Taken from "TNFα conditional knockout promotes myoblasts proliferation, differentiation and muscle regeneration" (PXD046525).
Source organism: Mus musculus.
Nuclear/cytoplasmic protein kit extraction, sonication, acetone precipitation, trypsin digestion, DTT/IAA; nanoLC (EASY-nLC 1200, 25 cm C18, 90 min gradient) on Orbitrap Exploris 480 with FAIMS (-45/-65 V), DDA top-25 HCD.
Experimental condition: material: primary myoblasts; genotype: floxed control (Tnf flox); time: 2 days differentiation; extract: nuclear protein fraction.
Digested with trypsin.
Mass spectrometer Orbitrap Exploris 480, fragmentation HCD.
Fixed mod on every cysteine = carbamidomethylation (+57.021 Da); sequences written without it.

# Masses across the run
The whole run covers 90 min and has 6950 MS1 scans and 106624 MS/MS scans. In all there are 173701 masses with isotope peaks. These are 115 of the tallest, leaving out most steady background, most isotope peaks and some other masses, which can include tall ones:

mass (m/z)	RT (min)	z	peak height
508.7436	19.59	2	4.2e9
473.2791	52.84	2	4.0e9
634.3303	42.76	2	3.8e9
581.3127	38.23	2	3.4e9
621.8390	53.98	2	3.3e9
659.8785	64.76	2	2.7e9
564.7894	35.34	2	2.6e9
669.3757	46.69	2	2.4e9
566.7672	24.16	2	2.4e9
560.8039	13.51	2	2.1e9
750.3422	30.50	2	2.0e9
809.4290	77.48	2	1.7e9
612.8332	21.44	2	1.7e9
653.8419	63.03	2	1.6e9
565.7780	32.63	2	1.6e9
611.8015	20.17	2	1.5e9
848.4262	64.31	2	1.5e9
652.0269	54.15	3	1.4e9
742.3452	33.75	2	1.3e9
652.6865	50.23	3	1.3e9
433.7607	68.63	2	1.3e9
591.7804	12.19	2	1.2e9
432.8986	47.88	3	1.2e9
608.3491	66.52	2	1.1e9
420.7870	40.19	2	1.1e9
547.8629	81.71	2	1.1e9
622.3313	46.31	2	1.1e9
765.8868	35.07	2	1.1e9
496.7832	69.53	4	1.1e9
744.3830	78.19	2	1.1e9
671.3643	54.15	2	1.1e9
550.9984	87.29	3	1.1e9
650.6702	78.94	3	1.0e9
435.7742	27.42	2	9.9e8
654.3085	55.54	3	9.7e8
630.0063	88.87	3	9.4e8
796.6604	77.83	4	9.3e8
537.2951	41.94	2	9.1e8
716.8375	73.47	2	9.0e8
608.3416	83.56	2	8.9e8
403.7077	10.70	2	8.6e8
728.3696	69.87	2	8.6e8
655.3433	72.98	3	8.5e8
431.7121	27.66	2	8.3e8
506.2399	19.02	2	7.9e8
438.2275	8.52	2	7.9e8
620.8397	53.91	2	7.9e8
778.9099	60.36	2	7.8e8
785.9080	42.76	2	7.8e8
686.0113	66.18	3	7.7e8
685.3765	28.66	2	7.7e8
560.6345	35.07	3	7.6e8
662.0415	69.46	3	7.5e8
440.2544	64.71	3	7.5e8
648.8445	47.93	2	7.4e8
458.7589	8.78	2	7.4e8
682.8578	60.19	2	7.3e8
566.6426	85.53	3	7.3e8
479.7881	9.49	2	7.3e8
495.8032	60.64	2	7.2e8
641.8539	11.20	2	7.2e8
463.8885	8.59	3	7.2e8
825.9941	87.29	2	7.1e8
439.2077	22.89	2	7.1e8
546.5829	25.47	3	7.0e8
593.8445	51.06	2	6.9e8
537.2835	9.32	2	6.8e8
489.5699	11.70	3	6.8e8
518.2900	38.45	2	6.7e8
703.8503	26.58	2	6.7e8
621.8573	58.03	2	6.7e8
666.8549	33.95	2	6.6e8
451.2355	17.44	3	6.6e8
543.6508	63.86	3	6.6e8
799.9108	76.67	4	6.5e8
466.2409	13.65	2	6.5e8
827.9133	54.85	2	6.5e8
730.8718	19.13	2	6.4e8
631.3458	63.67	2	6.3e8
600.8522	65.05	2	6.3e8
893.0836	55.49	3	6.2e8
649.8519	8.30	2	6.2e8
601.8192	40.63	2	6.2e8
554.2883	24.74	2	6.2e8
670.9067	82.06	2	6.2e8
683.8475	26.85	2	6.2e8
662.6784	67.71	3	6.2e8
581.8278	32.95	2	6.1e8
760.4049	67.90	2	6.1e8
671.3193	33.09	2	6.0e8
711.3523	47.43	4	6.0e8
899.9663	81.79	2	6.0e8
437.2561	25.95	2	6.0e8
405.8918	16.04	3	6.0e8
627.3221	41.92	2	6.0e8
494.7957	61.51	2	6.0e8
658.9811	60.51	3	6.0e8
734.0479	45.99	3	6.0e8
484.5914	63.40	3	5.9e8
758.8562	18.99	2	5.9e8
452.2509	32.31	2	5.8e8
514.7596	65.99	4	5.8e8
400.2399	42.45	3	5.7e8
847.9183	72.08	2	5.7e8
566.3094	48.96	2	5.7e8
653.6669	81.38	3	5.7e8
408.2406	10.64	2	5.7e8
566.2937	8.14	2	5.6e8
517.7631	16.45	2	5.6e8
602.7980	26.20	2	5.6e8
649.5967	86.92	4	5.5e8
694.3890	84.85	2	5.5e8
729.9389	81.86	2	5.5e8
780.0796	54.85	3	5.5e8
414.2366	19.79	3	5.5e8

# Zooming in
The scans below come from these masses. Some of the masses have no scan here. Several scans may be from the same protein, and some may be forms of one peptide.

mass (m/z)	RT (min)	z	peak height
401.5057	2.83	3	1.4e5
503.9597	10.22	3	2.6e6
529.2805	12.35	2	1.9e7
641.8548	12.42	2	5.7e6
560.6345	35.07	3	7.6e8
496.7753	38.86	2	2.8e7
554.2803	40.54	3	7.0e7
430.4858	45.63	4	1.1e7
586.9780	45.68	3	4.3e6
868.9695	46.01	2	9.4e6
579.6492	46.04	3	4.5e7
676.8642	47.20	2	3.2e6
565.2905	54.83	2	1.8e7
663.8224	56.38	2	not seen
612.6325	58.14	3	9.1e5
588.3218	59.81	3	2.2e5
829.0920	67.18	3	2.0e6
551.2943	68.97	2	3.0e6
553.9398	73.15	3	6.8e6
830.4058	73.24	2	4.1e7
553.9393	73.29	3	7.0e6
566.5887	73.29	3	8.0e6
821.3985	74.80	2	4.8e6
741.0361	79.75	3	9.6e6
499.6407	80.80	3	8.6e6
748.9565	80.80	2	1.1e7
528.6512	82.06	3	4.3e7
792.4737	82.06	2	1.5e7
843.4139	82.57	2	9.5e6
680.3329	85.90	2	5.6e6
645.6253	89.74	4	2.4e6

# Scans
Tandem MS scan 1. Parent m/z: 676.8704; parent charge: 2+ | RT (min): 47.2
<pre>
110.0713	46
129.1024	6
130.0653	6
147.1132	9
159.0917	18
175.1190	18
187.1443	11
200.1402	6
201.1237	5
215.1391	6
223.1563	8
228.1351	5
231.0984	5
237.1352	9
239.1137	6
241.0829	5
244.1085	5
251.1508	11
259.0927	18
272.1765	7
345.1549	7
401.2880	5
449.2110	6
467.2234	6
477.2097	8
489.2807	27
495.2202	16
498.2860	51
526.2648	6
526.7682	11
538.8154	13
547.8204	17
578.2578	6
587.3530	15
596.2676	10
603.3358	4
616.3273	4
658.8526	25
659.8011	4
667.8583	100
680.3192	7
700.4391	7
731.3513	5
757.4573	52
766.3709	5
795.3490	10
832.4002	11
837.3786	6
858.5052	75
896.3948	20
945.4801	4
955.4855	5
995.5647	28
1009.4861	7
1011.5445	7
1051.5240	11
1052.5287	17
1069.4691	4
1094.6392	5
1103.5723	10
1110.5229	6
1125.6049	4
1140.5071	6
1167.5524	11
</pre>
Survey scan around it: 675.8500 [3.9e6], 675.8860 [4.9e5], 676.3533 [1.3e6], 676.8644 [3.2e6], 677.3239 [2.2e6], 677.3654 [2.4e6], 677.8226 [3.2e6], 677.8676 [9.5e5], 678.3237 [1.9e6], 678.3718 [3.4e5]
Top hit: EEVHTGLGELLR
Probability correct: 90%
Protein: Serpin H1 (Serpinh1, P19324)
Marked peaks: immonium H at 110.0713 | y(1)+ at 175.1190 | GLG internal at 228.1351 | a(2)+ at 231.0984 | VH internal at 237.1352 | HT internal at 239.1137 | b(2)-H2O+ at 241.0829 | b(2)+ at 259.0927 | y(3)+ at 401.2880 | a(4)+ at 467.2234 | b(4)-H2O+ at 477.2097 | y(9)-H2O++ at 489.2807 | b(4)+ at 495.2202 | y(9)++ at 498.2860 | y(10)-H2O++ at 538.8154 | y(10)++ at 547.8204 | b(5)-H2O+ at 578.2578 | y(5)+ at 587.3530 | b(5)+ at 596.2676 | y(11)-H2O++ at 603.3358 | prec-H2O++ at 667.8583 | y(6)+ at 700.4391 | y(7)+ at 757.4573 | b(7)+ at 766.3709 | y(8)+ at 858.5052 | y(9)+ at 995.5647 | y(10)+ at 1094.6392

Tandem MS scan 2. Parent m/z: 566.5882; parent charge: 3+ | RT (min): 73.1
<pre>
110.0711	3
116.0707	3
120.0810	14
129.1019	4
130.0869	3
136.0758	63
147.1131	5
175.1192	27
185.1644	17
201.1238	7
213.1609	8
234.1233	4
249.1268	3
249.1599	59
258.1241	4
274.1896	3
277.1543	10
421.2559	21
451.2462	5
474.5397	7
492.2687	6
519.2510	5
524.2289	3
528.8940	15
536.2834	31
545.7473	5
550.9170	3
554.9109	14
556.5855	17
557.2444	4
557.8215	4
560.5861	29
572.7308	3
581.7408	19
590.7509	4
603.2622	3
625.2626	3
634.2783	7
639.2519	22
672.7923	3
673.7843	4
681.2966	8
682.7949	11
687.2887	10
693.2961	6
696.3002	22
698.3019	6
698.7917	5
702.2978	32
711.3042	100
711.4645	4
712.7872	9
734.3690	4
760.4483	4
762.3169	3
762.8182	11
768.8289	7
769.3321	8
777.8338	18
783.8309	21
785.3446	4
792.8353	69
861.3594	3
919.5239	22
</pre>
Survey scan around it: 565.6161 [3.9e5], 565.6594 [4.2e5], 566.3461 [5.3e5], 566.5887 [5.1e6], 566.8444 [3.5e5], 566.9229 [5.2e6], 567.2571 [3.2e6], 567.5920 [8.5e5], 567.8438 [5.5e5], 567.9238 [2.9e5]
Top hit: LYGPSSVSFADDFVR with a calcium ion in place of two protons (+37.947 Da); the site is not settled
Probability correct: 90%
Protein: Serpin H1 (Serpinh1, P19324)
Marked peaks: immonium F at 120.0810 | immonium Y at 136.0758 | y(1)+ at 175.1192 | a(2)+ at 249.1599 | y(2)+ at 274.1896 | b(2)+ at 277.1543 | y(3)+ at 421.2559 | y(13)+++ at 474.5397 | y(4)-NH3+ at 519.2510 | y(14)+++ at 528.8940 | y(4)+ at 536.2834 | prec-H2O+++ at 560.5861 | y(10)-H2O++ at 581.7408 | y(10)++ at 590.7509 | y(11)-H2O++ at 625.2626 | y(12)-H2O++ at 673.7843 | y(12)++ at 682.7949 | y(13)-H2O++ at 702.2978 | y(13)++ at 711.3042 | y(14)-H2O++ at 783.8309 | y(14)++ at 792.8353

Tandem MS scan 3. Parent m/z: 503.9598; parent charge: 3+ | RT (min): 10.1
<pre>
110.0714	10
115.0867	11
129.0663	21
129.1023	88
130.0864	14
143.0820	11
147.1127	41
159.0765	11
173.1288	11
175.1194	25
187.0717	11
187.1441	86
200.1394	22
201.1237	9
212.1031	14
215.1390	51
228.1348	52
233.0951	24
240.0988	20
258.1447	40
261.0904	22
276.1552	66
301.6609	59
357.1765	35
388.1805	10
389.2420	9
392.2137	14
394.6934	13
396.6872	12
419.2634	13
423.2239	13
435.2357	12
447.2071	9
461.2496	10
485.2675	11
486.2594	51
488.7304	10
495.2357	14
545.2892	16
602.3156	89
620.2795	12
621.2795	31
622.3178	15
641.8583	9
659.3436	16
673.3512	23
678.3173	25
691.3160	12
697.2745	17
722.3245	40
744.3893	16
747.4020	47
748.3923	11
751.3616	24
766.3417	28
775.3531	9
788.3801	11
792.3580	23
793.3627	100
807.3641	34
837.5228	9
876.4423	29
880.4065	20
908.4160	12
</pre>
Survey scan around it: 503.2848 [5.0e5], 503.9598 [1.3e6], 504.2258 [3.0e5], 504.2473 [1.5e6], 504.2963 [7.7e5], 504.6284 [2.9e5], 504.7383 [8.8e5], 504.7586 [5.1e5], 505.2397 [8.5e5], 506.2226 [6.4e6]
Top hit: VKKPLEAAAPGTAEK
Probability correct: 90%
Protein: Serpin H1 (Serpinh1, P19324)
Marked peaks: y(1)-H2O+ at 129.1023 | y(1)-NH3+ at 130.0864 | y(1)+ at 147.1127 | y(2)-H2O+ at 258.1447 | y(2)+ at 276.1552 | y(6)++ at 301.6609 | b(8)++ at 419.2634 | y(6)+ at 602.3156 | y(13)++ at 641.8583 | y(7)+ at 673.3512 | y(8)+ at 744.3893 | b(8)+ at 837.5228

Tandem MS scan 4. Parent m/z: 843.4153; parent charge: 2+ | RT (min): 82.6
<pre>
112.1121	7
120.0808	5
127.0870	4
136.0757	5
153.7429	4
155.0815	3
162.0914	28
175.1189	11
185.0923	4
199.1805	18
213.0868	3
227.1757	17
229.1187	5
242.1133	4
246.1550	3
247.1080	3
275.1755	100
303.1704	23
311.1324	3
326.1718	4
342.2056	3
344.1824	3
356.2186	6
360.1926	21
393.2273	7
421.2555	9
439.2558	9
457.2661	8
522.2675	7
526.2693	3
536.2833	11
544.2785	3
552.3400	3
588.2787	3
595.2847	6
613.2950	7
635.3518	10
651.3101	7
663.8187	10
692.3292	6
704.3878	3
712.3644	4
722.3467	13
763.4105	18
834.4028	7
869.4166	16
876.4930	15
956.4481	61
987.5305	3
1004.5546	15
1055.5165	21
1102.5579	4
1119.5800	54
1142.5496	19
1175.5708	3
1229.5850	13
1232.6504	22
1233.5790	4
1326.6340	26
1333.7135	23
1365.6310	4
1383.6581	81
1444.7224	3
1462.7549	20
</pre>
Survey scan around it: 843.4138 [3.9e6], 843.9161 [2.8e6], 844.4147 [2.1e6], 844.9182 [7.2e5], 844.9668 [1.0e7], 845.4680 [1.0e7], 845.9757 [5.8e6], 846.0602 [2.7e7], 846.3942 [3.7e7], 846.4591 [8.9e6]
Against scan 2, the neutral mass is about 11.93 Da lighter. The peaks in common include that scan's y(1)+, y(3)+ and y(4)+.
Top hit: [Delta:H(2)C(2)]-LYGPSSVSFADDFVR
Probability correct: 65%
Lower-ranked matches: another sequence or form (35%)
Protein: Serpin H1 (Serpinh1, P19324), if the peptide is right
Marked peaks: a(1)+ at 112.1121 | immonium F at 120.0808 | GP-CO internal at 127.0870 | immonium Y at 136.0757 | GP internal at 155.0815 | y(1)+ at 175.1189 | PS internal at 185.0923 | GPS internal at 242.1133 | a(2)+ at 275.1755 | b(2)+ at 303.1704 | b(3)+ at 360.1926 | y(3)+ at 421.2555 | b(5)-H2O+ at 526.2693 | y(4)+ at 536.2833 | b(5)+ at 544.2785 | b(6)-H2O+ at 613.2950 | y(5)+ at 651.3101 | y(12)++ at 663.8187 | y(13)++ at 692.3292 | b(7)-H2O+ at 712.3644 | y(6)+ at 722.3467 | prec-H2O++ at 834.4028 | y(7)+ at 869.4166 | y(8)+ at 956.4481 | y(9)+ at 1055.5165 | y(10)+ at 1142.5496 | y(11)+ at 1229.5850 | y(12)+ at 1326.6340 | y(13)+ at 1383.6581

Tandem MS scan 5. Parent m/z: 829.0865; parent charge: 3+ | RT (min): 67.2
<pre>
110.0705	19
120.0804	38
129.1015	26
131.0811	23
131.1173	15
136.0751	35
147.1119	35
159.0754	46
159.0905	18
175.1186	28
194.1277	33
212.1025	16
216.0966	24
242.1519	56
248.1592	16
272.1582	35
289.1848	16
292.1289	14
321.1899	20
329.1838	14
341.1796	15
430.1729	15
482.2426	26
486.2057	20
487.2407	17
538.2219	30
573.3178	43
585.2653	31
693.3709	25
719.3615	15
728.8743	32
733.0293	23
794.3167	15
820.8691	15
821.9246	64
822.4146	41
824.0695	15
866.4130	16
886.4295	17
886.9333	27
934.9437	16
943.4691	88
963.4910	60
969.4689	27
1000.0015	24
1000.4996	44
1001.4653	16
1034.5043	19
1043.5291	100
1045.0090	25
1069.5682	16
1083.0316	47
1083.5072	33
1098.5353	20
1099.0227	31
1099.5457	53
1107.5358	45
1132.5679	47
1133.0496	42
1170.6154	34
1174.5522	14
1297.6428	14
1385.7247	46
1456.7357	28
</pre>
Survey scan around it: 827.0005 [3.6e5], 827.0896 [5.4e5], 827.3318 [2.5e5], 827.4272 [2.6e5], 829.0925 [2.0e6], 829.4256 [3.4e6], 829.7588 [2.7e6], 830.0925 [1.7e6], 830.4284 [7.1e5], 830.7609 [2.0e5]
Top hit: SALQSINEWASQTT[Dehydrated]DGKLPEVTK
Probability correct: 50%
Lower-ranked matches: SALQSINEWASQTTD[Dehydrated]GKLPEVTK (25%); SALQSINEWASQT[Dehydrated]TDGKLPEVTK (10%); another sequence or form (15%)
Positional isomers that this scan does not fully resolve.
Protein: Serpin H1 (Serpinh1, P19324)
Marked peaks for the leading candidate: y(1)-H2O+ at 129.1015 | a(2)+ at 131.0811 | y(1)+ at 147.1119 | b(2)+ at 159.0754 | immonium W at 159.0905 | QS internal at 216.0966 | y(2)+ at 248.1592 | b(3)+ at 272.1582 | b(5)+ at 487.2407 | y(5)+ at 573.3178 | y(13)++ at 693.3709 | y(14)++ at 728.8743 | y(15)++ at 821.9246 | y(16)++ at 886.4295 | y(16)++ isotope at 886.9333 | y(17)-NH3++ at 934.9437 | y(17)++ at 943.4691 | y(18)++ at 1000.0015 | y(18)++ isotope at 1000.4996 | y(19)-H2O++ at 1034.5043 | y(19)++ at 1043.5291 | y(10)+ at 1069.5682 | b(10)-NH3+ at 1083.5072 | y(20)-H2O++ at 1098.5353 | y(20)-NH3++ at 1099.0227 | y(20)++ at 1107.5358 | y(11)+ at 1170.6154 | b(12)-H2O+ at 1297.6428 | y(13)+ at 1385.7247 | y(14)+ at 1456.7357

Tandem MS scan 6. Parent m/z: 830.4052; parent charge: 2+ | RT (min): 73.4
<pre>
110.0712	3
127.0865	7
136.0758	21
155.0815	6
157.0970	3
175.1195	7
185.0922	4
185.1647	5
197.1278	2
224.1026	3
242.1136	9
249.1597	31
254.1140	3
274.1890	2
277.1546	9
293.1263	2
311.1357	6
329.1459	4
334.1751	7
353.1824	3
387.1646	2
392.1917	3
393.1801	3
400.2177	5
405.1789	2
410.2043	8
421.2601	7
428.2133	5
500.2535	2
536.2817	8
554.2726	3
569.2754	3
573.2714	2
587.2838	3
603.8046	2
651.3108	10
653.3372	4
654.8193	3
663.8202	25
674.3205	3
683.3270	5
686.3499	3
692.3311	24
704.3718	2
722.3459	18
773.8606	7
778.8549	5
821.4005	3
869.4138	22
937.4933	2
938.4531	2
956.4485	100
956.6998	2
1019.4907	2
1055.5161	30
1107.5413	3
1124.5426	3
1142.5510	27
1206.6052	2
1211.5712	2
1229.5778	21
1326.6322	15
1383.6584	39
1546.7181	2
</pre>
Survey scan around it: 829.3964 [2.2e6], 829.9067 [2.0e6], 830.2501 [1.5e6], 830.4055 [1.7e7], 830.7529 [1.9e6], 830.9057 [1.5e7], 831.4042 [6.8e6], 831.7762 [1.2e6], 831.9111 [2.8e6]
Relative to scan 2, the neutral mass is about 37.95 Da lighter. Recurring here: that scan's b(2)+, y(1)+, y(2)+, y(3)+ and y(4)+. Shifted by that mass, divided by the ion's charge: that scan's y(12)++ to 663.8202, y(13)++ to 692.3311, y(14)++ to 773.8606.
Top hit: LYGPSSVSFADDFVR
Probability correct: 99%
Protein: Serpin H1 (Serpinh1, P19324)
Marked peaks: GP-CO internal at 127.0865 | immonium Y at 136.0758 | GP internal at 155.0815 | PS-CO internal at 157.0970 | y(1)+ at 175.1195 | PS internal at 185.0922 | GPS-H2O internal at 224.1026 | GPS internal at 242.1136 | a(2)+ at 249.1597 | y(2)+ at 274.1890 | b(2)+ at 277.1546 | GPSS internal at 329.1459 | b(3)+ at 334.1751 | YGPS internal at 405.1789 | y(3)+ at 421.2601 | b(5)-H2O+ at 500.2535 | y(4)+ at 536.2817 | b(6)-H2O+ at 587.2838 | y(5)+ at 651.3108 | y(12)-H2O++ at 654.8193 | y(12)++ at 663.8202 | y(13)-H2O++ at 683.3270 | b(7)-H2O+ at 686.3499 | y(13)++ at 692.3311 | b(7)+ at 704.3718 | y(6)+ at 722.3459 | y(14)++ at 773.8606 | prec-H2O++ at 821.4005 | y(7)+ at 869.4138 | b(9)+ at 938.4531 | y(8)+ at 956.4485 | y(9)+ at 1055.5161 | b(11)+ at 1124.5426 | y(10)+ at 1142.5510 | y(11)-H2O+ at 1211.5712 | y(11)+ at 1229.5778 | y(12)+ at 1326.6322 | y(13)+ at 1383.6584 | y(14)+ at 1546.7181

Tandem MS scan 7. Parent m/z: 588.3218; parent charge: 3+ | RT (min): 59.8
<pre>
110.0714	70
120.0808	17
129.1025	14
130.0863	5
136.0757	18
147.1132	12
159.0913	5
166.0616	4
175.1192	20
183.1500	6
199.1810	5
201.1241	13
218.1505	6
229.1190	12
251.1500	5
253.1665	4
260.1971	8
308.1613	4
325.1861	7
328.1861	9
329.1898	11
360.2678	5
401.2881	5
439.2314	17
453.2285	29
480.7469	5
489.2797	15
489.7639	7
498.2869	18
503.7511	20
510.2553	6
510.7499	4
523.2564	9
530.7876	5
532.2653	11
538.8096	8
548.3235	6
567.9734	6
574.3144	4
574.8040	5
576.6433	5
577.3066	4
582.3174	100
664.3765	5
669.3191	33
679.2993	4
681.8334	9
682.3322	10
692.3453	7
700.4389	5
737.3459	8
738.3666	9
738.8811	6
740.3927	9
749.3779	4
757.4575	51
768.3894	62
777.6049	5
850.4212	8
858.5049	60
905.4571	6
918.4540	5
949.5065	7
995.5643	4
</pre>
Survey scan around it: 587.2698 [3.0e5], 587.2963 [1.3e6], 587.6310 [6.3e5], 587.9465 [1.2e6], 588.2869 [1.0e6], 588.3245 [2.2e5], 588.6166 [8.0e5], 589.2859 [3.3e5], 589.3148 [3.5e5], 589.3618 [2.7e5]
Top hit: [Delta:H(2)C(2)]-LRDEEVHTGLGELLR
Probability correct: 40%
Lower-ranked matches: another sequence or form (60%)
Protein: Serpin H1 (Serpinh1, P19324), if the peptide is right
Marked peaks: immonium H at 110.0714 | y(1)+ at 175.1192 | EV-CO internal at 201.1241 | EV internal at 229.1190 | y(3)+ at 401.2881 | b(7)++ at 453.2285 | y(9)-H2O++ at 489.2797 | y(9)++ at 498.2869 | b(8)++ at 503.7511 | b(4)-NH3+ at 523.2564 | b(9)++ at 532.2653 | y(10)-H2O++ at 538.8096 | prec-H2O+++ at 582.3174 | b(5)+ at 669.3191 | b(12)++ at 681.8334 | b(12)++ isotope at 682.3322 | y(6)+ at 700.4389 | a(6)+ at 740.3927 | y(7)+ at 757.4575 | b(6)+ at 768.3894 | y(8)+ at 858.5049 | b(7)+ at 905.4571 | y(9)+ at 995.5643

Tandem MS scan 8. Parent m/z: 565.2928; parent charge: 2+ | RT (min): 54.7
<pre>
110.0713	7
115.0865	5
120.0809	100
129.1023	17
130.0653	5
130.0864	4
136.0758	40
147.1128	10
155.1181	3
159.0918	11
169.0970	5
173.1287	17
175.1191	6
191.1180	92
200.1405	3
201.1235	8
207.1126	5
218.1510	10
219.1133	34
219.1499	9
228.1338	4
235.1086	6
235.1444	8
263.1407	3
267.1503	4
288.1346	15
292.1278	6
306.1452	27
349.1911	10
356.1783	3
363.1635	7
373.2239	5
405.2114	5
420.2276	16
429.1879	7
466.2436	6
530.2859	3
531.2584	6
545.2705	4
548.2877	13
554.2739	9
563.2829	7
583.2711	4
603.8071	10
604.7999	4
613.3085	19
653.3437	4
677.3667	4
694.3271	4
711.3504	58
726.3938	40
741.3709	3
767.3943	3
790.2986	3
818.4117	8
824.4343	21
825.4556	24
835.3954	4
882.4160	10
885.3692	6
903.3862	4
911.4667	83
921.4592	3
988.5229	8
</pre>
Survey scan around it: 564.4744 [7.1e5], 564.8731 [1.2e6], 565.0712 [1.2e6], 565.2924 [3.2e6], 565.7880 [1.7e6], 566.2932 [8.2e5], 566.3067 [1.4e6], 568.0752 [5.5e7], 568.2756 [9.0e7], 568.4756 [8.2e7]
Top hit: AFSLYQAMAK
Probability correct: 99%
Protein: Serpin H1 (Serpinh1, P19324)
Marked peaks: immonium F at 120.0809 | y(1)-H2O+ at 129.1023 | y(1)-NH3+ at 130.0864 | immonium Y at 136.0758 | y(1)+ at 147.1128 | a(2)+ at 191.1180 | y(2)-H2O+ at 200.1405 | y(2)-NH3+ at 201.1235 | FS-CO internal at 207.1126 | y(2)+ at 218.1510 | b(2)+ at 219.1133 | FS internal at 235.1086 | b(3)-H2O+ at 288.1346 | YQ internal at 292.1278 | b(3)+ at 306.1452 | y(3)+ at 349.1911 | y(6)++ at 356.1783 | LYQ internal at 405.2114 | y(4)+ at 420.2276 | y(5)-NH3+ at 531.2584 | y(5)+ at 548.2877 | y(6)-NH3+ at 694.3271 | y(6)+ at 711.3504 | y(7)+ at 824.4343 | y(8)+ at 911.4667

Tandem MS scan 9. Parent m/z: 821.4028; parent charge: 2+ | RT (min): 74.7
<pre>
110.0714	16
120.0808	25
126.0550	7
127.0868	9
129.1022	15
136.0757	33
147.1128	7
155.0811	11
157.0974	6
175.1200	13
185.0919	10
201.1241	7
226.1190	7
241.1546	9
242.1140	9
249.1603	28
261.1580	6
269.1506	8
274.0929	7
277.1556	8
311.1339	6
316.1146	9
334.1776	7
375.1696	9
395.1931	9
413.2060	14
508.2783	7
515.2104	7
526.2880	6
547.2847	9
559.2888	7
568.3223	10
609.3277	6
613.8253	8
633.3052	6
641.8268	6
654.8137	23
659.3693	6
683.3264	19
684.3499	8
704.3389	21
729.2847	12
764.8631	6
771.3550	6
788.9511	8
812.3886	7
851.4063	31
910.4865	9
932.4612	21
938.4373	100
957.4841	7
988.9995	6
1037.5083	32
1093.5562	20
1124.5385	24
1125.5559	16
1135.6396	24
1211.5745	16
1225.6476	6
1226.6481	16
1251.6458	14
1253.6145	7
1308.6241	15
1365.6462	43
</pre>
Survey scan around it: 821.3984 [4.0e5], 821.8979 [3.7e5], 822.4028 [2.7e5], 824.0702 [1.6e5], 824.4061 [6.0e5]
Top hit: LYGPSSVSFADD[Dehydrated]FVR
Probability correct: 45%
Lower-ranked matches: LYGPSSVSFAD[Dehydrated]DFVR (45%)
Positional isomers that this scan does not fully resolve.
Protein: Serpin H1 (Serpinh1, P19324)
Marked peaks for the leading candidate: immonium F at 120.0808 | GP-CO internal at 127.0868 | immonium Y at 136.0757 | GP internal at 155.0811 | PS-CO internal at 157.0974 | y(1)+ at 175.1200 | PS internal at 185.0919 | GPS internal at 242.1140 | a(2)+ at 249.1603 | b(2)+ at 277.1556 | b(3)+ at 334.1776 | y(5)+ at 633.3052 | y(12)++ at 654.8137 | y(13)++ at 683.3264 | y(6)+ at 704.3389 | y(14)++ at 764.8631 | prec-H2O++ at 812.3886 | y(7)+ at 851.4063 | y(8)+ at 938.4373 | y(9)+ at 1037.5083 | b(11)+ at 1124.5385 | y(11)+ at 1211.5745 | y(12)+ at 1308.6241 | y(13)+ at 1365.6462

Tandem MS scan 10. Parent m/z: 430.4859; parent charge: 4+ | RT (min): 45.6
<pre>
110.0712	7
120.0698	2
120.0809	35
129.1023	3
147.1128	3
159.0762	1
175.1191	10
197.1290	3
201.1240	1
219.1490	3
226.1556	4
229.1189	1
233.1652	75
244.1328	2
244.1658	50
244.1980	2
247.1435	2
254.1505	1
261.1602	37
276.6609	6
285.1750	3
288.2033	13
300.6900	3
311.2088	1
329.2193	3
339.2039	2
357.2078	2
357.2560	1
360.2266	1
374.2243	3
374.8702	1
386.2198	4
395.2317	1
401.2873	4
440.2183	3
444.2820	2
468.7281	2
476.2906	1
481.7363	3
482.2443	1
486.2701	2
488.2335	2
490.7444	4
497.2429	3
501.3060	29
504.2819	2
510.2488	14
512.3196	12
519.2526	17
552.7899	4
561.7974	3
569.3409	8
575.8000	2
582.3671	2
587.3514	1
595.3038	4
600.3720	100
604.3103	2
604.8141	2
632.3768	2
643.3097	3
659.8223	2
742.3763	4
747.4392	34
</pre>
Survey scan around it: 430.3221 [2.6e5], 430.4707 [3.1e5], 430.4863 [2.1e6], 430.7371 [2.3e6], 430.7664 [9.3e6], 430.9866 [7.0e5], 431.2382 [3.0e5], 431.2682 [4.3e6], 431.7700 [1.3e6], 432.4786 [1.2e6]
Top hit: LRDEEVHTGLGE[Dehydrated]LLR
Probability correct: 80%
Lower-ranked matches: LRDEEVHT[Dehydrated]GLGELLR (10%)
Positional isomers that this scan does not fully resolve.
Protein: Serpin H1 (Serpinh1, P19324)
Marked peaks for the leading candidate: immonium H at 110.0712 | y(1)+ at 175.1191 | y(5)-NH3++ at 276.6609 | y(5)++ at 285.1750 | y(2)+ at 288.2033 | LGE[Dehydrated]L internal at 395.2317 | y(3)+ at 401.2873 | b(7)++ at 440.2183 | b(8)-H2O++ at 481.7363 | b(8)++ at 490.7444 | b(4)-NH3+ at 497.2429 | b(9)-H2O++ at 510.2488 | y(4)+ at 512.3196 | b(9)++ at 519.2526 | y(5)+ at 569.3409 | b(10)++ at 575.8000 | b(11)-H2O++ at 595.3038 | b(11)++ at 604.3103 | b(11)++ isotope at 604.8141 | b(5)+ at 643.3097 | b(12)++ at 659.8223 | b(6)+ at 742.3763

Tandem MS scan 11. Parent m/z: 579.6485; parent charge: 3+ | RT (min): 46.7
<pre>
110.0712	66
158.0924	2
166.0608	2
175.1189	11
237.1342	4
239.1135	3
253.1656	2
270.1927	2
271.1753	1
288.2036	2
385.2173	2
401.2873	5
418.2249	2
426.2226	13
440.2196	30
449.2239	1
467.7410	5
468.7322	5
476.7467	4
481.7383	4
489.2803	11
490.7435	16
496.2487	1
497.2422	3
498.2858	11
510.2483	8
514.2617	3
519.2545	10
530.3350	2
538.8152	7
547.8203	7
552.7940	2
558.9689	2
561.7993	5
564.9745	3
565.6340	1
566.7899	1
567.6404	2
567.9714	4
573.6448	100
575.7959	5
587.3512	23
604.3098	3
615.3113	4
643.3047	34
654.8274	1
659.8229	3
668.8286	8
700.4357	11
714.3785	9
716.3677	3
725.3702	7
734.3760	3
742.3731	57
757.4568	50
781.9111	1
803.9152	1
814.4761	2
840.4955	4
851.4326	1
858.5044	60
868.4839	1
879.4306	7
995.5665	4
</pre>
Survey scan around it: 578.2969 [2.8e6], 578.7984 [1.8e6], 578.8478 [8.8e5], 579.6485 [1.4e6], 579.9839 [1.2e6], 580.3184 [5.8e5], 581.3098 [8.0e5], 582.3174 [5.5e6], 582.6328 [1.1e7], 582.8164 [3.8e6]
Against scan 1, this peptide measures about 384.20 Da heavier. The peaks in common include that scan's y(3)+, y(5)+, y(6)+, y(7)+, y(8)+, y(9)+, y(9)++ and y(10)++. Moved by the same mass: that scan's b(2)+ to 643.3047 (b(5)+ here), b(4)+ to 879.4306 (b(7)+ here).
Top hit: LRDEEVHTGLGELLR
Probability correct: 99%
Protein: Serpin H1 (Serpinh1, P19324)
Marked peaks: immonium H at 110.0712 | y(1)-NH3+ at 158.0924 | y(1)+ at 175.1189 | VH internal at 237.1342 | HT internal at 239.1135 | b(2)-NH3+ at 253.1656 | b(2)+ at 270.1927 | y(2)-NH3+ at 271.1753 | y(2)+ at 288.2036 | b(3)+ at 385.2173 | y(3)+ at 401.2873 | b(7)++ at 440.2196 | b(8)-H2O++ at 481.7383 | y(9)-H2O++ at 489.2803 | b(8)++ at 490.7435 | b(4)-H2O+ at 496.2487 | y(9)++ at 498.2858 | b(9)-H2O++ at 510.2483 | b(4)+ at 514.2617 | b(9)++ at 519.2545 | y(4)+ at 530.3350 | y(10)-H2O++ at 538.8152 | y(10)++ at 547.8203 | b(10)-H2O++ at 566.7899 | prec-H2O+++ at 573.6448 | b(10)++ at 575.7959 | y(5)+ at 587.3512 | b(11)++ at 604.3098 | a(5)+ at 615.3113 | b(5)+ at 643.3047 | b(12)-H2O++ at 659.8229 | b(12)++ at 668.8286 | y(6)+ at 700.4357 | a(6)+ at 714.3785 | b(13)-H2O++ at 716.3677 | b(13)++ at 725.3702 | y(13)++ at 734.3760 | b(6)+ at 742.3731 | y(7)+ at 757.4568 | b(14)++ at 781.9111 | y(14)-NH3++ at 803.9152 | y(8)-H2O+ at 840.4955 | a(7)+ at 851.4326 | y(8)+ at 858.5044 | b(7)+ at 879.4306 | y(9)+ at 995.5665

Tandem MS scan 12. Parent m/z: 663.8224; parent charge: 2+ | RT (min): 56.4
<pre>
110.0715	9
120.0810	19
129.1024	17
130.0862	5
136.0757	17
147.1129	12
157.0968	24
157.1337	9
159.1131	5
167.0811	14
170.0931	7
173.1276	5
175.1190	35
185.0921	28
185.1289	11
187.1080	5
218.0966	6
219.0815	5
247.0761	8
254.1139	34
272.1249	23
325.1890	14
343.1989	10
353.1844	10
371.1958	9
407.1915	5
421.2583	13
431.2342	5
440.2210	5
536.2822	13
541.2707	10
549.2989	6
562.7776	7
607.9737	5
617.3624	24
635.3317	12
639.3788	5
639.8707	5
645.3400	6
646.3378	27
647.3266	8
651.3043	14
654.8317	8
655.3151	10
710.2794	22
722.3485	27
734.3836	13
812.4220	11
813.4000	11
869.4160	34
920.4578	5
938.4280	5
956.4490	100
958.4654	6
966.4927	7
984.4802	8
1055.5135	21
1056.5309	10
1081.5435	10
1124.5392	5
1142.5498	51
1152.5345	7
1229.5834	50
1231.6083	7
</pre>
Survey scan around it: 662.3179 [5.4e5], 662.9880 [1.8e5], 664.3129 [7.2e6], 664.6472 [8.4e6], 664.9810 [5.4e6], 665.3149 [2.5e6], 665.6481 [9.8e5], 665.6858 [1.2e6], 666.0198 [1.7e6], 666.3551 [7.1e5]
Compared with scan 6, the neutral mass is about 333.17 Da lighter. Shared peaks include that scan's y(4)+, y(5)+, y(6)+, y(7)+, y(8)+, y(9)+, y(10)+ and y(11)+.
Top hit: PSSVSFADDFVR
Probability correct: 99%
Protein: Serpin H1 (Serpinh1, P19324)
Marked peaks: immonium F at 120.0810 | a(2)+ at 157.0968 | SV-CO internal at 159.1131 | b(2)-H2O+ at 167.0811 | y(1)+ at 175.1190 | b(2)+ at 185.0921 | SV internal at 187.1080 | b(3)-H2O+ at 254.1139 | b(3)+ at 272.1249 | a(4)+ at 343.1989 | b(4)-H2O+ at 353.1844 | b(4)+ at 371.1958 | y(3)+ at 421.2583 | y(4)+ at 536.2822 | y(10)-H2O++ at 562.7776 | y(5)+ at 651.3043 | prec-NH3++ at 655.3151 | y(6)+ at 722.3485 | y(7)+ at 869.4160 | y(8)+ at 956.4490 | y(9)+ at 1055.5135 | y(10)-H2O+ at 1124.5392 | y(10)+ at 1142.5498 | b(11)+ at 1152.5345 | y(11)+ at 1229.5834

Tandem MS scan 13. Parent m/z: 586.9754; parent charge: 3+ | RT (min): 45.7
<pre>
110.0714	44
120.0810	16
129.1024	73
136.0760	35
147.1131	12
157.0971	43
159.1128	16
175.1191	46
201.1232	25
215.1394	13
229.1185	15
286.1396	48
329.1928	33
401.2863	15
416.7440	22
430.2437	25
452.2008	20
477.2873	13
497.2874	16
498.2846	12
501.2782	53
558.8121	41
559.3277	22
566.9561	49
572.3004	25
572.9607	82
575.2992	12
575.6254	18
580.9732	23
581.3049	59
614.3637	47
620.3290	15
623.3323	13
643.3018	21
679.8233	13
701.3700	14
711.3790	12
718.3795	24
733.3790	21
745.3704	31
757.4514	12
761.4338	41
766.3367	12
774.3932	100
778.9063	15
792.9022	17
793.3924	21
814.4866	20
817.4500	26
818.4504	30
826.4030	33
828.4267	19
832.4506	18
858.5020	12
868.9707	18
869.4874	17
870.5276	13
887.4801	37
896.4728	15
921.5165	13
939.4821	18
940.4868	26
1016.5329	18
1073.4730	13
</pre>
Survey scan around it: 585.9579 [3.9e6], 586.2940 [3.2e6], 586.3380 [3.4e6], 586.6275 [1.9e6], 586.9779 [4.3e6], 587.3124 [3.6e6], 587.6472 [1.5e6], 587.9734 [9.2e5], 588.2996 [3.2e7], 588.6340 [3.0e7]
Top hit: unknown

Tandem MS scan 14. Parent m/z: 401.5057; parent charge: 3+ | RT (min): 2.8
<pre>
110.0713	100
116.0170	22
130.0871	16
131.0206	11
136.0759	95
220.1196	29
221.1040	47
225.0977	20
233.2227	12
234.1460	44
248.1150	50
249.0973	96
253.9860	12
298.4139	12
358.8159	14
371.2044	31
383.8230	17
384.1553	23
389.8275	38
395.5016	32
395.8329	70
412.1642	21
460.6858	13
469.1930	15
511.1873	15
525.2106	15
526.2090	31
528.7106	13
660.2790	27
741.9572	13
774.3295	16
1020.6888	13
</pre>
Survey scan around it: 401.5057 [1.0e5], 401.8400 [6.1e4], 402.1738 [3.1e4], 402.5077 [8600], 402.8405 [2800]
Top hit: QHYNCEHSK
Probability correct: 99%
Protein: Serpin H1 (Serpinh1, P19324)
Marked peaks: immonium H at 110.0713 | y(1)-NH3+ at 130.0871 | immonium Y at 136.0759 | HS internal at 225.0977 | y(2)+ at 234.1460 | b(2)-H2O+ at 248.1150 | b(2)-NH3+ at 249.0973 | y(3)+ at 371.2044 | prec-H2O+++ at 395.5016 | prec-NH3+++ at 395.8329 | b(3)-NH3+ at 412.1642 | y(7)-NH3++ at 460.6858 | y(7)++ at 469.1930 | b(4)-H2O+ at 525.2106 | b(4)-NH3+ at 526.2090 | b(8)++ at 528.7106 | y(5)+ at 660.2790 | y(6)+ at 774.3295

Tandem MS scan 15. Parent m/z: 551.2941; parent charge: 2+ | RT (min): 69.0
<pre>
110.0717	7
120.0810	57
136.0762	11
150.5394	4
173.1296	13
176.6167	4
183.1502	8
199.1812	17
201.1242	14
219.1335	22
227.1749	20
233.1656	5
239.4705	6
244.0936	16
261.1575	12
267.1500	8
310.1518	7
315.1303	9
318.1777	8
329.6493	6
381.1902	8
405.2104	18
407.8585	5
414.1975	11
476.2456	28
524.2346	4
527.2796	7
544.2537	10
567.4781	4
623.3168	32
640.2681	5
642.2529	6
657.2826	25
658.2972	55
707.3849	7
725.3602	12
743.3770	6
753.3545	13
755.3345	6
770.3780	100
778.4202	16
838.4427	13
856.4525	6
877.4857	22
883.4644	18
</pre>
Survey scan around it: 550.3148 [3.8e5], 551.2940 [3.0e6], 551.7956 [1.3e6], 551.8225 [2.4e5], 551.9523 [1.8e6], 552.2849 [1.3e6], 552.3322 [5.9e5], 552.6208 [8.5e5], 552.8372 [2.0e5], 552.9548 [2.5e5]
Top hit: DQAVENILLS
Probability correct: 99%
Protein: Serpin H1 (Serpinh1, P19324)
Marked peaks: y(2)-H2O+ at 201.1242 | y(2)+ at 219.1335 | b(2)+ at 244.0936 | b(3)+ at 315.1303 | b(4)+ at 414.1975 | b(6)-NH3+ at 640.2681 | b(6)+ at 657.2826 | b(7)-NH3+ at 753.3545 | b(7)+ at 770.3780 | b(8)+ at 883.4644

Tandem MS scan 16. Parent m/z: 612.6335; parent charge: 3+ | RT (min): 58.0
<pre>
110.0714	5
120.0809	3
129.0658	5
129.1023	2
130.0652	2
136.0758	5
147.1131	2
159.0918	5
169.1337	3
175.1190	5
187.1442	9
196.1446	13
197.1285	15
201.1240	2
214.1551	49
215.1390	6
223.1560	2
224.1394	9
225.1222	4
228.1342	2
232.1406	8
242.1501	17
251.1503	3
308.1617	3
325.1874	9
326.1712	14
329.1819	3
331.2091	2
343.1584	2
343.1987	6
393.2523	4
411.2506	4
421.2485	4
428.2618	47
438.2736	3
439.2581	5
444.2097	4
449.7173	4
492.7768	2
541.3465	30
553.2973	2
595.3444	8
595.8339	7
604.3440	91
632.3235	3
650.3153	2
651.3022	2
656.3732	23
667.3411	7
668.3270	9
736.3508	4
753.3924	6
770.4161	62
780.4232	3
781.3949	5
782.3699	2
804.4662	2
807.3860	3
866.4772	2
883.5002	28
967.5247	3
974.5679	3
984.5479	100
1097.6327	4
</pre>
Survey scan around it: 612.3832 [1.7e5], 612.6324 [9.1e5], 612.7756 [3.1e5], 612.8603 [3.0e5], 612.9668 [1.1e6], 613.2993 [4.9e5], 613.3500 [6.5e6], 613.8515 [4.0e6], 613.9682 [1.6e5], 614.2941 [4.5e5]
Top hit: SALQSINEWASQTTDGK
Probability correct: 60%
Lower-ranked matches: another sequence or form (40%)
Protein: Serpin H1 (Serpinh1, P19324), if the peptide is right
Marked peaks: y(1)-H2O+ at 129.1023 | y(1)+ at 147.1131 | immonium W at 159.0918 | y(7)+ at 736.3508 | y(8)+ at 807.3860

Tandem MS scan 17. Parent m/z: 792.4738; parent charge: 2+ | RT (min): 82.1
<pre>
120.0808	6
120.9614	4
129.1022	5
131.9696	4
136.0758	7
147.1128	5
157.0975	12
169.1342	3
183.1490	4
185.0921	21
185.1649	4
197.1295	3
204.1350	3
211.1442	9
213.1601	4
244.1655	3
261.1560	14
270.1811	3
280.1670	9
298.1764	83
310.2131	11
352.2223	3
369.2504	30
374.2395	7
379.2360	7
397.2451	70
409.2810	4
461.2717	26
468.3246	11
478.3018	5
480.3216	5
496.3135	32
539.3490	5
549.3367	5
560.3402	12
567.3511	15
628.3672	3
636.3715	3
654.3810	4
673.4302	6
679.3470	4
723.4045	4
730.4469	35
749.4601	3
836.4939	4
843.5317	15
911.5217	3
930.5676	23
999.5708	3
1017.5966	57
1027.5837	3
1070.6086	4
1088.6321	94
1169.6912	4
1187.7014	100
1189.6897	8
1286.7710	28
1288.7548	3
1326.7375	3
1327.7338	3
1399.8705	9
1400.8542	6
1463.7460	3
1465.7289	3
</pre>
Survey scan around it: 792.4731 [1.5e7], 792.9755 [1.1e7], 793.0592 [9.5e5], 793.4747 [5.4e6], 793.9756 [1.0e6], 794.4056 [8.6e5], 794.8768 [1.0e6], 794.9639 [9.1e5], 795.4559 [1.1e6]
Top hit: SPLVVASSLGLVSLGGK
Probability correct: 99%
Protein: Serpin H1 (Serpinh1, P19324)
Marked peaks: y(1)-H2O+ at 129.1022 | y(1)+ at 147.1128 | a(2)+ at 157.0975 | PL-CO internal at 183.1490 | b(2)+ at 185.0921 | LV-CO internal at 185.1649 | y(2)+ at 204.1350 | PL internal at 211.1442 | LV internal at 213.1601 | y(3)+ at 261.1560 | a(3)+ at 270.1811 | b(3)-H2O+ at 280.1670 | b(3)+ at 298.1764 | PLV internal at 310.2131 | a(4)+ at 369.2504 | y(4)+ at 374.2395 | b(4)-H2O+ at 379.2360 | b(4)+ at 397.2451 | PLVV internal at 409.2810 | y(5)+ at 461.2717 | b(5)-H2O+ at 478.3018 | PLVVA internal at 480.3216 | b(5)+ at 496.3135 | b(6)-H2O+ at 549.3367 | y(6)+ at 560.3402 | b(6)+ at 567.3511 | b(7)-H2O+ at 636.3715 | b(7)+ at 654.3810 | y(7)+ at 673.4302 | b(8)-H2O+ at 723.4045 | y(8)+ at 730.4469 | b(9)-H2O+ at 836.4939 | y(9)+ at 843.5317 | b(10)+ at 911.5217 | y(10)+ at 930.5676 | y(11)+ at 1017.5966 | y(12)+ at 1088.6321 | y(13)-H2O+ at 1169.6912 | y(13)+ at 1187.7014 | y(14)+ at 1286.7710

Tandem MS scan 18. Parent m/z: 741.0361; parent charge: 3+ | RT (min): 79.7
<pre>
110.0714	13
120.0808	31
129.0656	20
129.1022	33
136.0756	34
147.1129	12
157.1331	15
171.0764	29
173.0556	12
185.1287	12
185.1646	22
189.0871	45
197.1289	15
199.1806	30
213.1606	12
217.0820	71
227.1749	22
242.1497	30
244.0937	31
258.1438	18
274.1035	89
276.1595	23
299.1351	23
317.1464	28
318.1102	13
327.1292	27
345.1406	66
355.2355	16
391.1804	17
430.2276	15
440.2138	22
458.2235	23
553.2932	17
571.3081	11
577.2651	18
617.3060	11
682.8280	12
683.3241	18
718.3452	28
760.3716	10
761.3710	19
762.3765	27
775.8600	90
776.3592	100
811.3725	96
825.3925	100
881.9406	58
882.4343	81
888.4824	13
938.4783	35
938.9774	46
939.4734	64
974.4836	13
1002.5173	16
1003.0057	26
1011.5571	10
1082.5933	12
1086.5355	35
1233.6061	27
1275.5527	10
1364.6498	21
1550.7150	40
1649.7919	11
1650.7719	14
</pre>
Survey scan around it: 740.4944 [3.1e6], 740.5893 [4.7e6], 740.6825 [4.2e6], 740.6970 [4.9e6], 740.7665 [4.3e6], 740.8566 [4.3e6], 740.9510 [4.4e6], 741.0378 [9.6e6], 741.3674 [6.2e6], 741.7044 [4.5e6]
Top hit: TDGALLVNGM[Oxidation]FFKPHWDEK
Probability correct: 90%
Protein: a variant or close relative of Serpin H1 (Serpinh1, P19324)
Marked peaks: immonium H at 110.0714 | immonium F at 120.0808 | GA internal at 129.0656 | y(1)-H2O+ at 129.1022 | y(1)+ at 147.1129 | AL-CO internal at 157.1331 | DG internal at 173.0556 | AL internal at 185.1287 | LV-CO internal at 185.1646 | a(2)+ at 189.0871 | LL-CO internal at 199.1806 | LV internal at 213.1606 | b(2)+ at 217.0820 | LL internal at 227.1749 | GAL internal at 242.1497 | DGA internal at 244.0937 | y(2)-H2O+ at 258.1438 | b(3)+ at 274.1035 | y(2)+ at 276.1595 | a(4)+ at 317.1464 | b(4)-H2O+ at 327.1292 | b(4)+ at 345.1406 | GALL internal at 355.2355 | y(3)+ at 391.1804 | a(5)+ at 430.2276 | b(5)-H2O+ at 440.2138 | b(5)+ at 458.2235 | b(6)-H2O+ at 553.2932 | b(6)+ at 571.3081 | y(4)+ at 577.2651 | y(9)++ at 617.3060 | y(12)++ at 776.3592 | y(6)+ at 811.3725 | y(14)++ at 882.4343 | y(15)++ at 938.9774 | y(7)+ at 939.4734 | y(16)++ at 974.4836 | y(17)++ at 1003.0057 | y(8)+ at 1086.5355 | y(9)+ at 1233.6061 | y(13)+ at 1650.7719

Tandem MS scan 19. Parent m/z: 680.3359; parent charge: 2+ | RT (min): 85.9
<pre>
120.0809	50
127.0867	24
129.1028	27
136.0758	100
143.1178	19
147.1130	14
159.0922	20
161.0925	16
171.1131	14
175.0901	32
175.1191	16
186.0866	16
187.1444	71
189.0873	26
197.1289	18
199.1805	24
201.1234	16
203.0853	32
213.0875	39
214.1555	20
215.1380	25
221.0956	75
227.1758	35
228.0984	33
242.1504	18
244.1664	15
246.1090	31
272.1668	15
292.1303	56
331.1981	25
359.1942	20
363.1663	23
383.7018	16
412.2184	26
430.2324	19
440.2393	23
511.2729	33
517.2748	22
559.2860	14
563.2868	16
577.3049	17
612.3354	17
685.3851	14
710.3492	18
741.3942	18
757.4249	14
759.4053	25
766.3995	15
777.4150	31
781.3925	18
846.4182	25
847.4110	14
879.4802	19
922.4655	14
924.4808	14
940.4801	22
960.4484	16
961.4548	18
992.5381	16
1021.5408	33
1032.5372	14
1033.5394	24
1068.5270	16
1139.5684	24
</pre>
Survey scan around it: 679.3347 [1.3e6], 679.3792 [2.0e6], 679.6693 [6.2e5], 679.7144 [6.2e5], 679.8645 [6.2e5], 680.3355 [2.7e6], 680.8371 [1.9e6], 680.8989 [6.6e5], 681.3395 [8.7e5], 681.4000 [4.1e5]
Top hit: STGLAFSLYQAMA
Probability correct: 99%
Protein: Serpin H1 (Serpinh1, P19324)
Marked peaks: immonium F at 120.0809 | immonium Y at 136.0758 | a(2)+ at 161.0925 | b(2)+ at 189.0873 | y(2)-H2O+ at 203.0853 | y(2)+ at 221.0956 | b(3)-H2O+ at 228.0984 | GLA internal at 242.1504 | b(3)+ at 246.1090 | y(3)+ at 292.1303 | a(4)+ at 331.1981 | b(4)+ at 359.1942 | YQA internal at 363.1663 | b(5)-H2O+ at 412.2184 | b(5)+ at 430.2324 | b(6)-H2O+ at 559.2860 | b(6)+ at 577.3049 | b(8)-H2O+ at 759.4053 | b(8)+ at 777.4150 | b(9)-H2O+ at 922.4655 | b(9)+ at 940.4801 | b(10)+ at 1068.5270 | b(11)+ at 1139.5684

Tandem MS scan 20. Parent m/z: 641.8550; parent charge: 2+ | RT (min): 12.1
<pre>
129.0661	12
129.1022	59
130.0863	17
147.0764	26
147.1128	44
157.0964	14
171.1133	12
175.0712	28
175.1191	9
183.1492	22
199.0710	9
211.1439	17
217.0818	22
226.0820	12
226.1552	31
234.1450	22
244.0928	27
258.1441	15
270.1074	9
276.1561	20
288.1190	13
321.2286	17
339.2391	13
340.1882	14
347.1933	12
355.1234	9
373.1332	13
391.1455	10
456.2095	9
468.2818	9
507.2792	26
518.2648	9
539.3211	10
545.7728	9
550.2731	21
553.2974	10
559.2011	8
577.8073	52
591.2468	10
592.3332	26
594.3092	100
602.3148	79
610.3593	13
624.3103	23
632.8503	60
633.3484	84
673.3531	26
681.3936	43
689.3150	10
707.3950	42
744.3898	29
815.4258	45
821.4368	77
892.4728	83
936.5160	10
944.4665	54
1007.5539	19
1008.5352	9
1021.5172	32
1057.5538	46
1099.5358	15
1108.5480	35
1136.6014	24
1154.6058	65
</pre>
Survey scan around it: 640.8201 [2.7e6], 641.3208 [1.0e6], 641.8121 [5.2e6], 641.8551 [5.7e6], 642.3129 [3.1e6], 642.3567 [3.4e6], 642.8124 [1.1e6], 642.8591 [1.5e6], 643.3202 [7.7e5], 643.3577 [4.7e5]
Compared with scan 3, the neutral mass is about 227.16 Da lighter. Recurring here: scan 3's y(1)+, y(2)+, y(6)+, y(7)+ and y(8)+. Shifted by that mass: that scan's b(8)+ to 610.3593 (b(6)+ here).
Top hit: KPLEAAAPGTAEK
Probability correct: 99%
Protein: Serpin H1 (Serpinh1, P19324)
Marked peaks: y(1)-H2O+ at 129.1022 | y(1)-NH3+ at 130.0863 | y(1)+ at 147.1128 | PL-CO internal at 183.1492 | PL internal at 211.1439 | b(2)+ at 226.1552 | y(2)-H2O+ at 258.1441 | y(2)+ at 276.1561 | b(3)-H2O+ at 321.2286 | b(3)+ at 339.2391 | PLE internal at 340.1882 | y(3)+ at 347.1933 | PGTAE internal at 456.2095 | b(4)+ at 468.2818 | b(5)+ at 539.3211 | PLEAAA internal at 553.2974 | y(12)++ at 577.8073 | y(6)+ at 602.3148 | b(6)+ at 610.3593 | prec-H2O++ at 632.8503 | prec-H2O++ isotope at 633.3484 | y(7)+ at 673.3531 | b(7)+ at 681.3936 | y(8)+ at 744.3898 | y(9)+ at 815.4258 | b(10)+ at 936.5160 | y(10)+ at 944.4665 | b(11)+ at 1007.5539 | y(11)+ at 1057.5538 | b(12)+ at 1136.6014 | y(12)+ at 1154.6058
Apparently also in the isolation window: SSSEANISSSVSK, charge 2, m/z 641.81; its peaks: b(2)+ at 175.0712 | y(2)+ at 234.1450 | b(4)+ at 391.1455 | y(5)+ at 507.2792 | y(6)+ at 594.3092 | b(7)+ at 689.3150 | y(7)+ at 707.3950 | y(8)+ at 821.4368 | y(9)+ at 892.4728 | y(10)+ at 1021.5172 | y(11)+ at 1108.5480

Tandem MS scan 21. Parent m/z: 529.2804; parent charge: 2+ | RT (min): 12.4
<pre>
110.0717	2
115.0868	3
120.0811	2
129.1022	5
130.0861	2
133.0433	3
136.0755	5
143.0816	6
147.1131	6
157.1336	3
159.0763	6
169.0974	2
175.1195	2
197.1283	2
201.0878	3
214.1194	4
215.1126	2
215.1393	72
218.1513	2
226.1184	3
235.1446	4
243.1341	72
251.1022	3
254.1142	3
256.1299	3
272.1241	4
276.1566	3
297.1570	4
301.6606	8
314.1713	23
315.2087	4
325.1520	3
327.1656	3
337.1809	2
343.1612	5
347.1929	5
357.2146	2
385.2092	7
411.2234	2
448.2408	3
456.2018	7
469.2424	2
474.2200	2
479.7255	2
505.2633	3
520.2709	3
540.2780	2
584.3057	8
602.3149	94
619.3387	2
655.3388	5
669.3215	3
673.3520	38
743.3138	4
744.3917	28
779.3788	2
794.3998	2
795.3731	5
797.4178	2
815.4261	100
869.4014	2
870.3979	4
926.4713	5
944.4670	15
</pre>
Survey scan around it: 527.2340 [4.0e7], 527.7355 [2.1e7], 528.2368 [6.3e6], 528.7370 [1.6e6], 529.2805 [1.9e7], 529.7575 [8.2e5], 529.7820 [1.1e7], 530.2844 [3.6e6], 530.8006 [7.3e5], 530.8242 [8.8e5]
Against scan 20, the neutral mass is about 225.15 Da lighter. Shared peaks include that scan's y(1)+, y(2)+, y(3)+, y(6)+, y(7)+, y(8)+, y(9)+ and y(10)+. Moved by the same mass: scan 20's b(4)+ to 243.1341 (b(2)+ here), b(5)+ to 314.1713 (b(3)+ here), b(6)+ to 385.2092 (b(4)+ here).
Top hit: LEAAAPGTAEK
Probability correct: 99%
Protein: Serpin H1 (Serpinh1, P19324)
Marked peaks: AA-CO internal at 115.0868 | y(1)-H2O+ at 129.1022 | y(1)-NH3+ at 130.0861 | AA internal at 143.0816 | y(1)+ at 147.1131 | GT internal at 159.0763 | AP internal at 169.0974 | EA internal at 201.0878 | AAA internal at 214.1194 | a(2)+ at 215.1393 | APG internal at 226.1184 | b(2)+ at 243.1341 | EAA-H2O internal at 254.1142 | PGT internal at 256.1299 | EAA internal at 272.1241 | y(2)+ at 276.1566 | AAPG internal at 297.1570 | y(6)++ at 301.6606 | b(3)+ at 314.1713 | APGT internal at 327.1656 | y(7)++ at 337.1809 | EAAA internal at 343.1612 | y(3)+ at 347.1929 | a(4)+ at 357.2146 | b(4)+ at 385.2092 | y(4)+ at 448.2408 | y(5)+ at 505.2633 | prec-H2O++ at 520.2709 | y(6)-H2O+ at 584.3057 | y(6)+ at 602.3149 | y(7)-H2O+ at 655.3388 | y(7)+ at 673.3520 | y(8)+ at 744.3917 | y(9)-H2O+ at 797.4178 | y(9)+ at 815.4261 | y(10)+ at 944.4670

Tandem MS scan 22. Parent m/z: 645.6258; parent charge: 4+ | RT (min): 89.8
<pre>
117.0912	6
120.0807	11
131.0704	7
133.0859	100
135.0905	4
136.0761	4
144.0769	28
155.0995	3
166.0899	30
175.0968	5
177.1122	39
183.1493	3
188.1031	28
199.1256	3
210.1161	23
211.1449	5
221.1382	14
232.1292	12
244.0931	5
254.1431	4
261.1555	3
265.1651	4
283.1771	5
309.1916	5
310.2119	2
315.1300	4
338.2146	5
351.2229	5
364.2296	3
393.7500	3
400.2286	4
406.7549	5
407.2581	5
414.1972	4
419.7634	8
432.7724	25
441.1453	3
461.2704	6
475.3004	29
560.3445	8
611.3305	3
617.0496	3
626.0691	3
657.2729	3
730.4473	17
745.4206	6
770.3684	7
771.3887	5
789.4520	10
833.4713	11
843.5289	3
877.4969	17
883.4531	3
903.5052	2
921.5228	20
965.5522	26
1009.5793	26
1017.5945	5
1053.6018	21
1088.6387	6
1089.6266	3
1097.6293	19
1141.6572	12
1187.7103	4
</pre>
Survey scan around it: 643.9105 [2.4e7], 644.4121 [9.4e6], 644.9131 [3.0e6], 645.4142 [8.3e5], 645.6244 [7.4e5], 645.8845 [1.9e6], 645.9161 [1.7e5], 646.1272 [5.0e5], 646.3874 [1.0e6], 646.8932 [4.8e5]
Compared with scan 17, this peptide measures about 995.54 Da heavier. The peaks in common include scan 17's y(3)+, y(5)+, y(6)+, y(8)+, y(9)+, y(11)+, y(12)+ and y(13)+.
Top hit: DQAVENILLSPLVVASSLGLVSLGGK
Probability correct: 90%
Protein: Serpin H1 (Serpinh1, P19324)
Marked peaks: b(2)+ at 244.0931 | y(3)+ at 261.1555 | b(3)+ at 315.1300 | b(4)+ at 414.1972 | y(5)+ at 461.2704 | y(6)+ at 560.3445 | y(8)+ at 730.4473 | b(7)+ at 770.3684 | y(9)+ at 843.5289 | b(8)+ at 883.4531 | y(11)+ at 1017.5945 | y(12)+ at 1088.6387 | y(13)+ at 1187.7103

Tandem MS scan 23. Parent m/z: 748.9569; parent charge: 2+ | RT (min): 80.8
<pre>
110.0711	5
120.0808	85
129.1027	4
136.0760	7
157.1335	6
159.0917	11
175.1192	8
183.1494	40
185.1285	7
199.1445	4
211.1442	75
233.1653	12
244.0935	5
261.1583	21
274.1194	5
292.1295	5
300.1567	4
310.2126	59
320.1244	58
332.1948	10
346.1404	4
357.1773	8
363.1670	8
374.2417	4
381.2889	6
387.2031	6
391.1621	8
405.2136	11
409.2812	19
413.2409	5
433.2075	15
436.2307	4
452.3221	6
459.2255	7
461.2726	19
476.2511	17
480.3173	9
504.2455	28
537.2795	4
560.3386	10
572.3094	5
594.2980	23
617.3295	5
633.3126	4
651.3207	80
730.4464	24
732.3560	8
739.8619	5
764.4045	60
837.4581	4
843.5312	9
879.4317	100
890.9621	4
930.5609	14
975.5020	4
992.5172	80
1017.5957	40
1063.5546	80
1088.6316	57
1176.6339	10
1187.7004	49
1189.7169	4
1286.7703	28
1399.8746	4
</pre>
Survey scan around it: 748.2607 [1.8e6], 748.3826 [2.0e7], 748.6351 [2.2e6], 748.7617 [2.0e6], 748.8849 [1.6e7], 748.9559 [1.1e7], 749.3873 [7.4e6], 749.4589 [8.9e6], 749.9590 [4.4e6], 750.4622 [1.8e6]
Compared with scan 17, this peptide measures about 87.03 Da lighter. Recurring here: that scan's y(6)+, y(8)+, y(9)+, y(10)+, y(11)+, y(12)+, y(13)+ and y(14)+. Moved by the same mass: that scan's b(3)+ to 211.1442 (b(2)+ here), b(4)+ to 310.2126 (b(3)+ here), b(5)+ to 409.2812 (b(4)+ here), b(6)+ to 480.3173 (b(5)+ here).
Top hit: PLVVASSLGLVSLGGK
Probability correct: 99%
Protein: Serpin H1 (Serpinh1, P19324)
Marked peaks: y(1)-H2O+ at 129.1027 | a(2)+ at 183.1494 | b(2)+ at 211.1442 | y(3)+ at 261.1583 | b(3)+ at 310.2126 | y(4)+ at 374.2417 | a(4)+ at 381.2889 | b(4)+ at 409.2812 | a(5)+ at 452.3221 | y(5)+ at 461.2726 | b(5)+ at 480.3173 | y(6)+ at 560.3386 | y(8)+ at 730.4464 | y(9)+ at 843.5312 | y(10)+ at 930.5609 | y(11)+ at 1017.5957 | y(12)+ at 1088.6316 | y(13)+ at 1187.7004 | y(14)+ at 1286.7703

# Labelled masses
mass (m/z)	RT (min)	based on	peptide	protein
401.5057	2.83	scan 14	QHYNCEHSK	Serpinh1
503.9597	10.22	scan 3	VKKPLEAAAPGTAEK	Serpinh1
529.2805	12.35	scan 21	LEAAAPGTAEK	Serpinh1
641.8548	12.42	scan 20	KPLEAAAPGTAEK	Serpinh1
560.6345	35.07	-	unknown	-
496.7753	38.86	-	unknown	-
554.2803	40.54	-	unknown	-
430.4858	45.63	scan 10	LRDEEVHTGLGE[Dehydrated]LLR (site uncertain)	Serpinh1
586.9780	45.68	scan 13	unknown	-
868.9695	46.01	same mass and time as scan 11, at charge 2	LRDEEVHTGLGELLR	Serpinh1
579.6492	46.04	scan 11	LRDEEVHTGLGELLR	Serpinh1
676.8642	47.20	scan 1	EEVHTGLGELLR	Serpinh1
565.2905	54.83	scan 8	AFSLYQAMAK	Serpinh1
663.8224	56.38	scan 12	PSSVSFADDFVR	Serpinh1
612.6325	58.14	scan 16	SALQSINEWASQTTDGK (uncertain)	Serpinh1, if the peptide is right
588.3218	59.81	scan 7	[Delta:H(2)C(2)]-LRDEEVHTGLGELLR (only a guess)	Serpinh1, if the peptide is right
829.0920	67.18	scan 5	SALQSINEWASQTT[Dehydrated]DGKLPEVTK (site uncertain)	Serpinh1
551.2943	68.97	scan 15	DQAVENILLS	Serpinh1
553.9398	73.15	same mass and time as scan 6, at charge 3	LYGPSSVSFADDFVR	Serpinh1
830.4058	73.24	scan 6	LYGPSSVSFADDFVR	Serpinh1
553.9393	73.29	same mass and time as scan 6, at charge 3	LYGPSSVSFADDFVR	Serpinh1
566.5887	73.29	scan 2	LYGPSSVSFADDFVR plus a calcium ion in place of two protons (+37.947 Da), site not determined	Serpinh1
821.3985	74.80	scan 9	LYGPSSVSFADD[Dehydrated]FVR (site uncertain)	Serpinh1
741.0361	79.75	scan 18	TDGALLVNGM[Oxidation]FFKPHWDEK	a variant or close relative of Serpinh1
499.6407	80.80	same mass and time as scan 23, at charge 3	PLVVASSLGLVSLGGK	Serpinh1
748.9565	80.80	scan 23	PLVVASSLGLVSLGGK	Serpinh1
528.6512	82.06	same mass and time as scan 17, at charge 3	SPLVVASSLGLVSLGGK	Serpinh1
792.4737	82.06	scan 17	SPLVVASSLGLVSLGGK	Serpinh1
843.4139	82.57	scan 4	[Delta:H(2)C(2)]-LYGPSSVSFADDFVR (uncertain)	Serpinh1, if the peptide is right
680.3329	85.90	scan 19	STGLAFSLYQAMA	Serpinh1
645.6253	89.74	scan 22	DQAVENILLSPLVVASSLGLVSLGGK	Serpinh1

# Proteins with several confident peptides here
- Scans 1, 2, 3, 5, 6, 8, 9, 10, 11, 12, 14, 15, 17, 18, 19, 20, 21, 22 and 23: 16 peptides of Serpin H1 (Serpinh1, P19324) or of its close relatives. Scans 4, 7 and 16 may belong here too.